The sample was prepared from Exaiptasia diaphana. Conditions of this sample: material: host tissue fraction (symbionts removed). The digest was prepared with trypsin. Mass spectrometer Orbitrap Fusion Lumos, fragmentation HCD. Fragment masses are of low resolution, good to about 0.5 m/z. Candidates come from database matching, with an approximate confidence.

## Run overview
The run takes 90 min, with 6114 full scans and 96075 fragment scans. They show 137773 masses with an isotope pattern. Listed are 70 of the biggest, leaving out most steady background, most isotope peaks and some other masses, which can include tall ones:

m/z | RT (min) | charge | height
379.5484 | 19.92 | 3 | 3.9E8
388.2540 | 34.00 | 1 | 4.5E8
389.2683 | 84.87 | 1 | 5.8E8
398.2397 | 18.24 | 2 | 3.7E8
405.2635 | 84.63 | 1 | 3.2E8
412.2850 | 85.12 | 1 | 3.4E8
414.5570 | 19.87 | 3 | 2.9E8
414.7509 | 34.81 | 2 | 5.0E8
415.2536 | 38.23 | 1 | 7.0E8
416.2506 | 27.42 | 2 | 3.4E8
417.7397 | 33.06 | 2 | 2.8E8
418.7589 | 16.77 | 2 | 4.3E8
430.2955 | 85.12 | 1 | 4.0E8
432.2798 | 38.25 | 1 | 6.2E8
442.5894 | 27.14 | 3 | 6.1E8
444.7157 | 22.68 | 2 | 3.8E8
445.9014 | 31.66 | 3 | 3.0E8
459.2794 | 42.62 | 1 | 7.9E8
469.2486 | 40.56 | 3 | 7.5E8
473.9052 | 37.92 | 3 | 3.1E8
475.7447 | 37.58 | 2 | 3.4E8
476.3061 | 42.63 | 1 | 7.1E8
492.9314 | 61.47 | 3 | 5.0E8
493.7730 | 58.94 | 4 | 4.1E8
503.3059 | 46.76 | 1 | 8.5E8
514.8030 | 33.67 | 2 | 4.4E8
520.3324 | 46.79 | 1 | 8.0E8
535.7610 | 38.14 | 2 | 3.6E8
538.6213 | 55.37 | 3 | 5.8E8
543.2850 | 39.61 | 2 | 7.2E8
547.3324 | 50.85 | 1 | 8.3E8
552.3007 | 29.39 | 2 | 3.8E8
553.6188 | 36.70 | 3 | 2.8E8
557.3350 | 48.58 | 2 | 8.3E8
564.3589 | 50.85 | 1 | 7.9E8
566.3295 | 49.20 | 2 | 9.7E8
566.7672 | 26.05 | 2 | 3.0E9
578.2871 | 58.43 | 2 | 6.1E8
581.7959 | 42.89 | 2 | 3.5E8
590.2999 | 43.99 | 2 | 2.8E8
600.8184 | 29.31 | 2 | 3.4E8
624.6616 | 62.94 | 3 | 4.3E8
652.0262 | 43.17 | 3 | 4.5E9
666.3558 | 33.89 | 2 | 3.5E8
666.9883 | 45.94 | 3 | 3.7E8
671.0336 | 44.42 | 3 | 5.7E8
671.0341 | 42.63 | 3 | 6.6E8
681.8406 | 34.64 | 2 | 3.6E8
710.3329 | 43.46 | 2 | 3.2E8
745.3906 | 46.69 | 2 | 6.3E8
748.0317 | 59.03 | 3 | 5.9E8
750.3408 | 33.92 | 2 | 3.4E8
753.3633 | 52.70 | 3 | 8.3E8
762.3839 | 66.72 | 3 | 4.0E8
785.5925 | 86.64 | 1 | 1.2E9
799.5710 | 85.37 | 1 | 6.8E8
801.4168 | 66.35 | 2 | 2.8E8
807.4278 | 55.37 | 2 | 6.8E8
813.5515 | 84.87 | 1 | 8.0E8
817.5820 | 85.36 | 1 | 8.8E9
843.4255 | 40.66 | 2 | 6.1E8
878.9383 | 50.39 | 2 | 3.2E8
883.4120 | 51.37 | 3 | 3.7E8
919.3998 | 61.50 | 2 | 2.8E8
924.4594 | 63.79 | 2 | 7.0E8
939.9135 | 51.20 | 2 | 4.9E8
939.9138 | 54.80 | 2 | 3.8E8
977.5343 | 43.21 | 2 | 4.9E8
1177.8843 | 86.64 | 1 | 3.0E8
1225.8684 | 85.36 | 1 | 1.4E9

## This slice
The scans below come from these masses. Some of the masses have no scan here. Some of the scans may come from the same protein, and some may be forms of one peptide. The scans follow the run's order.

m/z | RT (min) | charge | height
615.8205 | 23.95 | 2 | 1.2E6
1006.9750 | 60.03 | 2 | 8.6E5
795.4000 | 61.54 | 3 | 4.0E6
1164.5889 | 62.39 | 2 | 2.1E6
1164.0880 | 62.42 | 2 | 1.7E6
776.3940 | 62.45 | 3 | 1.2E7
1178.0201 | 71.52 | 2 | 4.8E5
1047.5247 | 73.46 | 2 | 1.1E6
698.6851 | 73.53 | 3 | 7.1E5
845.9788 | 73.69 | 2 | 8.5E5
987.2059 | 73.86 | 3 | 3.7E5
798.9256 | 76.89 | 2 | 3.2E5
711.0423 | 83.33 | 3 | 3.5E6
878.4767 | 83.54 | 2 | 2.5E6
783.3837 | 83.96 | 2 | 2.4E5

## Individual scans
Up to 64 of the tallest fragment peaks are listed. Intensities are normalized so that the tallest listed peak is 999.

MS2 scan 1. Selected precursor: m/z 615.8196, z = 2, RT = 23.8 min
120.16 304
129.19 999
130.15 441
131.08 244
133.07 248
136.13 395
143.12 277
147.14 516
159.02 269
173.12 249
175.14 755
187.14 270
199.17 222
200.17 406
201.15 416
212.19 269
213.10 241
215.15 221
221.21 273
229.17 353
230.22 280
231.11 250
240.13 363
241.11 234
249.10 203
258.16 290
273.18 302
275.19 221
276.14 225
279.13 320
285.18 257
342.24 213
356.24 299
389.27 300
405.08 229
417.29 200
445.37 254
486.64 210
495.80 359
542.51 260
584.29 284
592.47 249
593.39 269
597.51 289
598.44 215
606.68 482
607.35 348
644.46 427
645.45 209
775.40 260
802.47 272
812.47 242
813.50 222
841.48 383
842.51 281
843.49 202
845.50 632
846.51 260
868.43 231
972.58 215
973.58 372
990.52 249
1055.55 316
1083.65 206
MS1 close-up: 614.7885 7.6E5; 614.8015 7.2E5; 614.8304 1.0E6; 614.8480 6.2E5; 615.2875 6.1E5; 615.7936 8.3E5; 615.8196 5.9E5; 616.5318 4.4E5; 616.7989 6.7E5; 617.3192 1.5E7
Assignments: {"147.14": "y1", "276.14": "y2", "389.27": "y3", "644.46": "y6", "845.50": "y8", "159.02": "b2", "273.18": "b3", "129.19": "y1-H2O", "258.16": "y2-H2O", "445.37": "a5", "606.68": "p-H2O++", "645.45": "y6 M+1", "846.51": "y8 M+1"}
Putative IDs:
- SANLSNPASIEK - 0.99

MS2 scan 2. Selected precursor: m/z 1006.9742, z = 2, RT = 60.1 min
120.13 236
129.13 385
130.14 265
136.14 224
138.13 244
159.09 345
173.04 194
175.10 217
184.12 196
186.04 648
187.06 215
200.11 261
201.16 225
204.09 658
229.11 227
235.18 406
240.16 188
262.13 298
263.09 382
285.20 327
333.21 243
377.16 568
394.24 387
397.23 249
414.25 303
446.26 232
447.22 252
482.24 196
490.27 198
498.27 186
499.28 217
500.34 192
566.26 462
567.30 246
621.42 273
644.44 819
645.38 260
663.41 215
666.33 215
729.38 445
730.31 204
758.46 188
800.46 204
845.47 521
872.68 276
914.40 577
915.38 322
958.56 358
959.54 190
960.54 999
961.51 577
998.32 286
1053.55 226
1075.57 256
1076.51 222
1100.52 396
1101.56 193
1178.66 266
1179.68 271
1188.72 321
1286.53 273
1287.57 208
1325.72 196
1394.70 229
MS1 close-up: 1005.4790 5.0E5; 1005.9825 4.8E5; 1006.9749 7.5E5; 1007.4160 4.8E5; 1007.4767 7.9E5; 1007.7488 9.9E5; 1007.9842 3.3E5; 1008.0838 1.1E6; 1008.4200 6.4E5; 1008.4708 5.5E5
Assignments: {"262.13": "y2", "333.21": "y3", "446.26": "y4", "644.44": "y6", "758.46": "y7", "845.47": "y8", "958.56": "y9", "1178.66": "y11", "1394.70": "y13", "263.09": "b2", "377.16": "b3", "490.27": "b4", "129.13": "y1-H2O", "235.18": "a2", "998.32": "p-H2O++", "120.13": "immonium F", "136.14": "immonium Y", "645.38": "y6 M+1", "959.54": "y9 M+1"}
Putative IDs:
- DFNIESEGYISNPTLADK - 0.99

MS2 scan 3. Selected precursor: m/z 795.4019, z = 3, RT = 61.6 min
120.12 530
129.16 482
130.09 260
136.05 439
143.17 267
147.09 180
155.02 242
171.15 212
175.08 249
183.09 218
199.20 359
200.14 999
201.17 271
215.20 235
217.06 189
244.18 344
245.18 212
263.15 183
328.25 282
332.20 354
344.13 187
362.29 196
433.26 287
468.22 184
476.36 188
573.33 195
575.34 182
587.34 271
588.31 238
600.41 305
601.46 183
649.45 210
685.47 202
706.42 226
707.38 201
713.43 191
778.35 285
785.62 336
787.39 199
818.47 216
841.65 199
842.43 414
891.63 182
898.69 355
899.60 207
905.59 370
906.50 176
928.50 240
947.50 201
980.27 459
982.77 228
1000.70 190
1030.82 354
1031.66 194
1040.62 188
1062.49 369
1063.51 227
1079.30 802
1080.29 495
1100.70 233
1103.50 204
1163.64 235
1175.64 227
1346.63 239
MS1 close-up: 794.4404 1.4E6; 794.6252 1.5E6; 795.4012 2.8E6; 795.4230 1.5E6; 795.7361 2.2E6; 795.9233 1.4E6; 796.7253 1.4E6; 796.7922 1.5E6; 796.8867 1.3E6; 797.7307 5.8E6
Assignments: {"175.08": "y1", "587.34": "y5", "818.47": "y7", "947.50": "y8", "1062.49": "y9", "1175.64": "y10", "685.47": "y11++", "785.62": "y13++", "898.69": "y15++", "980.27": "y16++", "1030.82": "y17++", "1079.30": "y18++", "928.50": "b8", "344.13": "y3-NH3", "200.14": "a2", "136.05": "immonium Y", "1063.51": "y9 M+1"}
Putative IDs:
- NIPTYIILSH[Carbamidomethyl]IDEAC[Carbamidomethyl]PEVSR - 0.75
- anything else - 0.25

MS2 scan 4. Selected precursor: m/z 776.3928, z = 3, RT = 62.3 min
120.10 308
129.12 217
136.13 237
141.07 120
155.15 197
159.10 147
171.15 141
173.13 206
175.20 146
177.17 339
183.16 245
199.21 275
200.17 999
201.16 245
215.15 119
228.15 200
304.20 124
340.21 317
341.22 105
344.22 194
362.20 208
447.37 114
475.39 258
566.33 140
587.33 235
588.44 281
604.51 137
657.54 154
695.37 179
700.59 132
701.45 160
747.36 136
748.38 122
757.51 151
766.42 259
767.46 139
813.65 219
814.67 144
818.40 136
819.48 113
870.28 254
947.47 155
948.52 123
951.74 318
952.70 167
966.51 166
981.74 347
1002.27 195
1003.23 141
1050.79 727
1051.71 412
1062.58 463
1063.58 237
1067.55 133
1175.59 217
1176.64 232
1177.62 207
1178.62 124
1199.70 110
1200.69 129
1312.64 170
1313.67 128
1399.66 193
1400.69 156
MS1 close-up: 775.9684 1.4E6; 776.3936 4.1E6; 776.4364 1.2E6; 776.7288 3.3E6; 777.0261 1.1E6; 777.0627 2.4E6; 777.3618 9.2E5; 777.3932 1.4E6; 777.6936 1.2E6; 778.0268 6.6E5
Assignments: {"175.20": "y1", "587.33": "y5", "747.36": "y6", "818.40": "y7", "947.47": "y8", "1062.58": "y9", "1175.59": "y10", "588.44": "y10++", "1312.64": "y11", "1399.66": "y12", "700.59": "y12++", "813.65": "y14++", "870.28": "y15++", "951.74": "y16++", "1002.27": "y17++", "1050.79": "y18++", "228.15": "b2", "344.22": "y3-NH3", "200.17": "a2", "136.13": "immonium Y", "1063.58": "y9 M+1", "1313.67": "y11 M+1", "1400.69": "y12 M+1"}
Putative IDs:
- NIPTYIILSHIDEAC[Carbamidomethyl]PEVSR - 0.99

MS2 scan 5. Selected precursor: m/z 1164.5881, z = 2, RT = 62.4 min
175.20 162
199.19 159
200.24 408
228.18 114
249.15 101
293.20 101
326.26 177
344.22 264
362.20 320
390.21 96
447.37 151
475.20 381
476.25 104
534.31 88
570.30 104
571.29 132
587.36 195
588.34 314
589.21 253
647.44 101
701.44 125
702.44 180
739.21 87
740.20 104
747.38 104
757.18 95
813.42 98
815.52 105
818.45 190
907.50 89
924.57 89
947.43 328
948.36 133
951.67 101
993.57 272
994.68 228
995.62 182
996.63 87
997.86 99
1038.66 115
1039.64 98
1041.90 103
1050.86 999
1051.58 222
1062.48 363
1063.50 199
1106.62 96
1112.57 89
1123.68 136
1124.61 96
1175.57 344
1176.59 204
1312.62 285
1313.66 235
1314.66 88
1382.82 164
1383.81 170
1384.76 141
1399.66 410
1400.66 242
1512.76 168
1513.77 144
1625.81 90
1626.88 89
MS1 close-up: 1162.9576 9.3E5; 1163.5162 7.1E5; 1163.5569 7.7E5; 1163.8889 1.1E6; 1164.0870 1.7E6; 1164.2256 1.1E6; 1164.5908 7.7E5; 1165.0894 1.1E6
Assignments: {"175.20": "y1", "587.36": "y5", "747.38": "y6", "818.45": "y7", "947.43": "y8", "1062.48": "y9", "1175.57": "y10", "588.34": "y10++", "1312.62": "y11", "1399.66": "y12", "1512.76": "y13", "757.18": "y13++", "1625.81": "y14", "813.42": "y14++", "951.67": "y16++", "1050.86": "y18++", "228.18": "b2", "702.44": "b6", "815.52": "b7", "344.22": "y3-NH3", "570.30": "y5-NH3", "571.29": "b5-H2O", "200.24": "a2", "948.36": "y8 M+1", "1063.50": "y9 M+1", "1176.59": "y10 M+1", "1313.66": "y11 M+1", "1400.66": "y12 M+1", "1513.77": "y13 M+1", "1626.88": "y14 M+1"}
Putative IDs:
- NIPTYIILSHIDEAC[Carbamidomethyl]PEVSR selected as M+1 - 0.99

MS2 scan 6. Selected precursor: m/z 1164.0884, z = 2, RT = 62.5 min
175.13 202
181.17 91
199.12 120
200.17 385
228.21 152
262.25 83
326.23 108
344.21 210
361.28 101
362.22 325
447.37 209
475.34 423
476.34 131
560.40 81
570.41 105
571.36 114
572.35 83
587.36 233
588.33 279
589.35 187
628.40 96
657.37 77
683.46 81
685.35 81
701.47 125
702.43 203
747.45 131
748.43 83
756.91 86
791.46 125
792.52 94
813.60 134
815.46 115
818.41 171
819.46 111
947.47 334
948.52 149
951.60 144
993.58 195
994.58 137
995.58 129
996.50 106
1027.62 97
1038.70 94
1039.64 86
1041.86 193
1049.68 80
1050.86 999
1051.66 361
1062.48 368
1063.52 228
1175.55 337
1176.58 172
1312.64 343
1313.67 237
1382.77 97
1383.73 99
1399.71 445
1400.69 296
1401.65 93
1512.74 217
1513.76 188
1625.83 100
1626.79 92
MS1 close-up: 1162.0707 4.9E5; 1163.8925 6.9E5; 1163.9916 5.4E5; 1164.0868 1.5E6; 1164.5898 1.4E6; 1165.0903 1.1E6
The same neutral mass as scan 4, in a different charge state and at about the same time. The peaks in common include that scan's y9, y10, y10++, y11, y12, y14++, y16++ and y18++.
Assignments: {"175.13": "y1", "262.25": "y2", "361.28": "y3", "587.36": "y5", "747.45": "y6", "818.41": "y7", "947.47": "y8", "1062.48": "y9", "1175.55": "y10", "588.33": "y10++", "1312.64": "y11", "1399.71": "y12", "1512.74": "y13", "756.91": "y13++", "1625.83": "y14", "813.60": "y14++", "951.60": "y16++", "1050.86": "y18++", "228.21": "b2", "589.35": "b5", "702.43": "b6", "815.46": "b7", "344.21": "y3-NH3", "570.41": "y5-NH3", "571.36": "b5-H2O", "685.35": "b6-NH3", "200.17": "a2", "748.43": "y6 M+1", "819.46": "y7 M+1", "948.52": "y8 M+1", "1063.52": "y9 M+1", "1176.58": "y10 M+1", "1313.67": "y11 M+1", "1400.69": "y12 M+1", "1513.76": "y13 M+1", "1626.79": "y14 M+1"}
Putative IDs:
- NIPTYIILSHIDEAC[Carbamidomethyl]PEVSR - 0.99

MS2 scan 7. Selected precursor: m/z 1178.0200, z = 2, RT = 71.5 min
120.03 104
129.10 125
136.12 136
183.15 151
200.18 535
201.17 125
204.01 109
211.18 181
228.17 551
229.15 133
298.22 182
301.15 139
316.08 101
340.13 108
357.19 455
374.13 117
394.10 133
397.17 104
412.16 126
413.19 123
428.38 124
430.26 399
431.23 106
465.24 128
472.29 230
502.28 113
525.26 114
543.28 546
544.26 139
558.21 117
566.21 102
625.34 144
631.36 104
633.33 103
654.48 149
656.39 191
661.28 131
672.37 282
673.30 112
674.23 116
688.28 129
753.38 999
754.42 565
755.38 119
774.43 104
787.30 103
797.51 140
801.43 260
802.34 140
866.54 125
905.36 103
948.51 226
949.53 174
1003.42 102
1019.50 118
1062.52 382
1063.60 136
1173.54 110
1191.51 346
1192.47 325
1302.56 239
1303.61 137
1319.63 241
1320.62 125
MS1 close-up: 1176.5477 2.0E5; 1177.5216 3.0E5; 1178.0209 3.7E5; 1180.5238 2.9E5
Assignments: no ion series assigned
Putative IDs: unidentified

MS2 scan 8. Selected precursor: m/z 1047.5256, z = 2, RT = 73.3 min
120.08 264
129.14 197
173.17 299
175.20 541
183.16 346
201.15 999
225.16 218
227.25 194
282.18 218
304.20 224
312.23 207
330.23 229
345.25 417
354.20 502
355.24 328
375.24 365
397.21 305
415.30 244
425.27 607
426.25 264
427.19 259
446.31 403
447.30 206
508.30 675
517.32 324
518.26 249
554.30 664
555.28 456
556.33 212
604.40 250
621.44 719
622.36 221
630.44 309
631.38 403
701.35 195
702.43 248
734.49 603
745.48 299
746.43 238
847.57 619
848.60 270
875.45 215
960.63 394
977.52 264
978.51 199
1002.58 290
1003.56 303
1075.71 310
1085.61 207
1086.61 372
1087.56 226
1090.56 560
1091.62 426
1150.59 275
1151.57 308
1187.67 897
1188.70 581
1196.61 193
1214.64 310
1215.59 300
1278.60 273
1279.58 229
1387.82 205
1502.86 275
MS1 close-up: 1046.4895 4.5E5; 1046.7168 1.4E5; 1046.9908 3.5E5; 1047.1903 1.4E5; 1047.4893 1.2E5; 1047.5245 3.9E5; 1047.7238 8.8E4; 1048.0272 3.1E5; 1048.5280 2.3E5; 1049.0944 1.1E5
Assignments: {"175.20": "y1", "345.25": "y3", "508.30": "y4", "621.44": "y5", "734.49": "y6", "847.57": "y7", "960.63": "y8", "1075.71": "y9", "201.15": "b2", "415.30": "b4", "604.40": "y5-NH3", "183.16": "b2-H2O", "282.18": "b3-H2O", "397.21": "b4-H2O", "173.17": "a2", "622.36": "y5 M+1", "848.60": "y7 M+1"}
Putative IDs:
- EAVDLDDNM[Oxidation]DILLLYAVR - 0.99

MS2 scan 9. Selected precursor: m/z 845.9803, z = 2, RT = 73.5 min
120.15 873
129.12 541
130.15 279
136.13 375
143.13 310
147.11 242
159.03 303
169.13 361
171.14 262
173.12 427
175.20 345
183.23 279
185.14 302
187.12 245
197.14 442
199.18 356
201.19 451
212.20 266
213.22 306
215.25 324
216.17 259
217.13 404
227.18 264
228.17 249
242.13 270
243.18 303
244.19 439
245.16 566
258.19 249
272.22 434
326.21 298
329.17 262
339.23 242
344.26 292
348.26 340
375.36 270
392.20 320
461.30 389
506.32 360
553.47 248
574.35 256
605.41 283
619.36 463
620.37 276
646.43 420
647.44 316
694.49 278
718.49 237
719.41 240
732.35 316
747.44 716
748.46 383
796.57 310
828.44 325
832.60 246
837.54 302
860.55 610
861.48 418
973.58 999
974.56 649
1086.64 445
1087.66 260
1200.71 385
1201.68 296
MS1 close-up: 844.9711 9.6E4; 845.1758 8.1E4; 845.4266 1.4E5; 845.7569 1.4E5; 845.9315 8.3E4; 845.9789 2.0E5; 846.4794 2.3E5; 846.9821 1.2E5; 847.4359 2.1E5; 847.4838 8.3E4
Assignments: {"147.11": "y1", "348.26": "y4", "461.30": "y5", "646.43": "y7", "747.44": "y8", "860.55": "y9", "973.58": "y10", "1086.64": "y11", "1200.71": "y12", "796.57": "y15++", "197.14": "b2", "344.26": "b3", "605.41": "b5", "718.49": "b6", "129.12": "y1-H2O", "187.12": "y2-NH3", "326.21": "b3-H2O", "169.13": "a2", "120.15": "immonium F", "748.46": "y8 M+1", "861.48": "y9 M+1", "974.56": "y10 M+1", "1087.66": "y11 M+1", "1201.68": "y12 M+1"}
Putative IDs:
- VPFFNILLTGQIGSGK - 0.99

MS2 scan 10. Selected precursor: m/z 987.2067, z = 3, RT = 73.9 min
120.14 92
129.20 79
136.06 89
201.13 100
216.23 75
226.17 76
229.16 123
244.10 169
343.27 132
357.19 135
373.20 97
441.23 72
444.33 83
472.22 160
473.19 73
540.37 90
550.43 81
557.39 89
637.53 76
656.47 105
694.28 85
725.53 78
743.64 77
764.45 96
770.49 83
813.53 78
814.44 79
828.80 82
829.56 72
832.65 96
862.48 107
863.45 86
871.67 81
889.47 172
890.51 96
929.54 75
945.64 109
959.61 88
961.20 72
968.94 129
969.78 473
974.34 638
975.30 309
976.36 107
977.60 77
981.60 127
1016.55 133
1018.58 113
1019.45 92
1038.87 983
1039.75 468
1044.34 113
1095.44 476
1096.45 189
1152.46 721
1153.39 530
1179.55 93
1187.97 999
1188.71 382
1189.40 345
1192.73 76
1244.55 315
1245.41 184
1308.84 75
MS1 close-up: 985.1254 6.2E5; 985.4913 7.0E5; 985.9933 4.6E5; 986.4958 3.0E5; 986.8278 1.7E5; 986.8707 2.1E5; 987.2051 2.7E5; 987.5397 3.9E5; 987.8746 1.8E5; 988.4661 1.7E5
Assignments: {"1018.58": "y10", "637.53": "y12++", "694.28": "y13++", "889.47": "y16++", "945.64": "y17++", "974.34": "y18++", "1038.87": "y19++", "1095.44": "y20++", "1152.46": "y21++", "1187.97": "y22++", "1244.55": "y23++", "1308.84": "y24++", "229.16": "b2", "343.27": "b3", "472.22": "b4", "656.47": "b6", "770.49": "b7", "201.13": "a2", "444.33": "a4", "557.39": "a5", "136.06": "immonium Y", "1019.45": "y10 M+1"}
Putative IDs:
- VENELANIEGLNYIIVRPAITYGIGAR selected as M+1 - 0.98

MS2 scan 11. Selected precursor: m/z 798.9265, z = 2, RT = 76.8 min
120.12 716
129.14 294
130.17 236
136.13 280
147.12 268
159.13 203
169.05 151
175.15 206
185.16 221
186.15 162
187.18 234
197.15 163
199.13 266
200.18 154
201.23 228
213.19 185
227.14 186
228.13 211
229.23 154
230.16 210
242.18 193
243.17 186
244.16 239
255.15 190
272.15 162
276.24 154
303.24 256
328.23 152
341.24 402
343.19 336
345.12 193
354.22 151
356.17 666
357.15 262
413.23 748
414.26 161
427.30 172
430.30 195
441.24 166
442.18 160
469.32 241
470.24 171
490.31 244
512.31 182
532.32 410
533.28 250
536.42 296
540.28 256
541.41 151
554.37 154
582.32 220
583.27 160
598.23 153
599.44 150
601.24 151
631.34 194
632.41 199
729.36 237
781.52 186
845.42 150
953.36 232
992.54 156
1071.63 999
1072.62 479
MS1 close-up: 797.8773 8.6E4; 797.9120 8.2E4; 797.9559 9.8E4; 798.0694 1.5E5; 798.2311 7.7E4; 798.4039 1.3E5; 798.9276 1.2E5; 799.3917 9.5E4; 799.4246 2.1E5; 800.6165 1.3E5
Assignments: {"147.12": "y1", "343.19": "y3", "490.31": "y4", "845.42": "y7", "1071.63": "y9", "536.42": "y9++", "356.17": "b3", "413.23": "b4", "129.14": "y1-H2O", "228.13": "y2-H2O", "197.15": "a2", "328.23": "a3", "120.12": "immonium F", "414.26": "b4 M+1", "1072.62": "y9 M+1"}
Putative IDs:
- [Gln->pyro-Glu]-QLMGLPENQIFPVK - 0.85
- anything else - 0.15

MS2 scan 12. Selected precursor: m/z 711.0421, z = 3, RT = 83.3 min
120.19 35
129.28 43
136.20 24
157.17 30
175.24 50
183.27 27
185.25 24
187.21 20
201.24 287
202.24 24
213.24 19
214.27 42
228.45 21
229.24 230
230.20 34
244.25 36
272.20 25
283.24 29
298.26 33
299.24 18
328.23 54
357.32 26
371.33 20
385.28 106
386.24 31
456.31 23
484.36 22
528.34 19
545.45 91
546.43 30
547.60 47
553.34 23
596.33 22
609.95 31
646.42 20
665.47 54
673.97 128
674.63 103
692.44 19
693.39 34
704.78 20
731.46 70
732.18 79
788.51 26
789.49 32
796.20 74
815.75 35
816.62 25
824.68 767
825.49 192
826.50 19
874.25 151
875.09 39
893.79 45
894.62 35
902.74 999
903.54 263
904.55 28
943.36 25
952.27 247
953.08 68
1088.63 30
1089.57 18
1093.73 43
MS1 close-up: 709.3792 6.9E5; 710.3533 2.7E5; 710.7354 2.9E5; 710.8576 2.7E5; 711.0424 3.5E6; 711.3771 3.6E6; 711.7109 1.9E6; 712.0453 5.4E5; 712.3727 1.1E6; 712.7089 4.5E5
Assignments: {"175.24": "y1", "545.45": "y4", "553.34": "y9++", "609.95": "y10++", "673.97": "y11++", "731.46": "y12++", "796.20": "y13++", "824.68": "y14++", "874.25": "y15++", "902.74": "y16++", "952.27": "y17++", "229.24": "b2", "328.23": "b3", "385.28": "b4", "484.36": "b5", "157.17": "y1-H2O", "1088.63": "y9-NH3", "201.24": "a2", "357.32": "a4", "120.19": "immonium F", "386.24": "b4 M+1", "546.43": "y4 M+1", "1089.57": "y9-NH3 M+1"}
Putative IDs:
- DLVGVGEDQINAFLDTLRR - 0.99

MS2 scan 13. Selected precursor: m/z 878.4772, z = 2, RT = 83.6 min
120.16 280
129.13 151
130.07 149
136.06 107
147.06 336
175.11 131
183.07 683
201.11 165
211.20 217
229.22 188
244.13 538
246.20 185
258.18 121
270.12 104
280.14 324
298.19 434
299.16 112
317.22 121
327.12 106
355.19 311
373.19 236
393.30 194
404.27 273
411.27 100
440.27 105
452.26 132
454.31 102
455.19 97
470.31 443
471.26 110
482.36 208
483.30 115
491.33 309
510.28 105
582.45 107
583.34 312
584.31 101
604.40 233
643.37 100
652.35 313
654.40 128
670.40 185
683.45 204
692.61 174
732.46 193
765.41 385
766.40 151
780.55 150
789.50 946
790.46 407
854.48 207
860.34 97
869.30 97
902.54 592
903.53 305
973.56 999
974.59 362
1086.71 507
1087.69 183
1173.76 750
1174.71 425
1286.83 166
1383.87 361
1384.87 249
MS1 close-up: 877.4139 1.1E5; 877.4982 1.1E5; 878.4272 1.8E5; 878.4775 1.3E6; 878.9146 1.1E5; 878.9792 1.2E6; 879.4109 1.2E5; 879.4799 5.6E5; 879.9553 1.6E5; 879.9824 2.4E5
Assignments: {"147.06": "y1", "246.20": "y2", "317.22": "y3", "404.27": "y4", "491.33": "y5", "604.40": "y6", "732.46": "y7", "789.50": "y8", "902.54": "y9", "973.56": "y10", "1086.71": "y11", "1173.76": "y12", "1286.83": "y13", "1383.87": "y14", "692.61": "y14++", "130.07": "b1", "201.11": "b2", "258.18": "b3", "373.19": "b4", "470.31": "b5", "583.34": "b6", "670.40": "b7", "854.48": "b9", "129.13": "y1-H2O", "229.22": "y2-NH3", "183.07": "b2-H2O", "355.19": "b4-H2O", "452.26": "b5-H2O", "652.35": "b7-H2O", "765.41": "b8-H2O", "471.26": "b5 M+1", "584.31": "b6 M+1", "766.40": "b8-H2O M+1", "790.46": "y8 M+1", "903.53": "y9 M+1", "974.59": "y10 M+1", "1087.69": "y11 M+1", "1174.71": "y12 M+1", "1384.87": "y14 M+1"}
Putative IDs:
- [Acetyl]-SAGDPLSLALGQISSAVK - 0.99

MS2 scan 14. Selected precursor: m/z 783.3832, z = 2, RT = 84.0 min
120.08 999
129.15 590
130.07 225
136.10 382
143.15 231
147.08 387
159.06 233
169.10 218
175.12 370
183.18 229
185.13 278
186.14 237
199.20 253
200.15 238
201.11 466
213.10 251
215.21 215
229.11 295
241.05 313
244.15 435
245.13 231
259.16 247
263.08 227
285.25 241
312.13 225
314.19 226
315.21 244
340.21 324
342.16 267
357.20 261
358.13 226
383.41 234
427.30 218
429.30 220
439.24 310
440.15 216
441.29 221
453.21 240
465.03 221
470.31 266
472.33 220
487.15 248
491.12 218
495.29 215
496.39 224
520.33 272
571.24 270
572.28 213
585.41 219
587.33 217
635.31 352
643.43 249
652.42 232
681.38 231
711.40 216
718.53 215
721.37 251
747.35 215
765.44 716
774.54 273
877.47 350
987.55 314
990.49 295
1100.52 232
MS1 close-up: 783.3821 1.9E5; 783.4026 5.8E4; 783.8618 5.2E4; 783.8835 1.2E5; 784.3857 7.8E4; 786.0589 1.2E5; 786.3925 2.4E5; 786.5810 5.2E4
Assignments: no ion series assigned
Putative IDs: no peptide assigned

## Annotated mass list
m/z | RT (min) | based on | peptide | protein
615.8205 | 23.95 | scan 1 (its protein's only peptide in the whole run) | SANLSNPASIEK | NAD-dependent epimerase/dehydratase domain-containing protein (A0A913XA38) (rests on one peptide)
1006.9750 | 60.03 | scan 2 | DFNIESEGYISNPTLADK | Interferon-induced protein 44-like (A0A913Y6C7)
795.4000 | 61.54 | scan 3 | NIPTYIILSH[Carbamidomethyl]IDEAC[Carbamidomethyl]PEVSR (uncertain) | Interferon-induced protein 44-like (A0A913Y6C7), if the peptide is right
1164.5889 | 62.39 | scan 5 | NIPTYIILSHIDEAC[Carbamidomethyl]PEVSR selected as M+1 | Interferon-induced protein 44-like (A0A913Y6C7)
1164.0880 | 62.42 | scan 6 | NIPTYIILSHIDEAC[Carbamidomethyl]PEVSR | Interferon-induced protein 44-like (A0A913Y6C7)
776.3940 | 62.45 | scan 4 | NIPTYIILSHIDEAC[Carbamidomethyl]PEVSR | Interferon-induced protein 44-like (A0A913Y6C7)
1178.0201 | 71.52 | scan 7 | not assigned | -
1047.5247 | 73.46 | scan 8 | EAVDLDDNM[Oxidation]DILLLYAVR | Interferon-induced protein 44-like (A0A913Y6C7)
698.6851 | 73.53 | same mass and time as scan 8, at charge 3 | EAVDLDDNM[Oxidation]DILLLYAVR | Interferon-induced protein 44-like (A0A913Y6C7)
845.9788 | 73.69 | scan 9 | VPFFNILLTGQIGSGK | Interferon-induced protein 44-like (A0A913Y6C7)
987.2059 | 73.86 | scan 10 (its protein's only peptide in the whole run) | VENELANIEGLNYIIVRPAITYGIGAR selected as M+1 | NAD-dependent epimerase/dehydratase domain-containing protein (A0A913XA38) (rests on one peptide)
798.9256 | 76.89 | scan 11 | [Gln->pyro-Glu]-QLMGLPENQIFPVK | Interferon-induced protein 44-like (A0A913Y6C7)
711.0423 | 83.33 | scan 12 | DLVGVGEDQINAFLDTLRR | CCR4-NOT transcription complex subunit 1 N-terminal domain-containing protein (A0A913YE13)
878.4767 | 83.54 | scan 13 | [Acetyl]-SAGDPLSLALGQISSAVK | CCR4-NOT transcription complex subunit 1 N-terminal domain-containing protein (A0A913YE13)
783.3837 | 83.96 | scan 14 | not assigned | -

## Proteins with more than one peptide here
- Scans 1 and 10: 2 peptides of NAD-dependent epimerase/dehydratase domain-containing protein (A0A913XA38). These scans cover residues 63-74 and 159-185 of its 368 residues.
- Scans 2, 4, 5, 6, 8, 9 and 11: 5 peptides of Interferon-induced protein 44-like (A0A913Y6C7). These scans cover residues 39-54, 142-159, 194-213, 234-247 and 251-268 of its 282 residues. Scan 3 may belong here too.
- Scans 12 and 13: 2 peptides of CCR4-NOT transcription complex subunit 1 N-terminal domain-containing protein (A0A913YE13). These scans cover residues 2-19 and 194-212 of its 264 residues.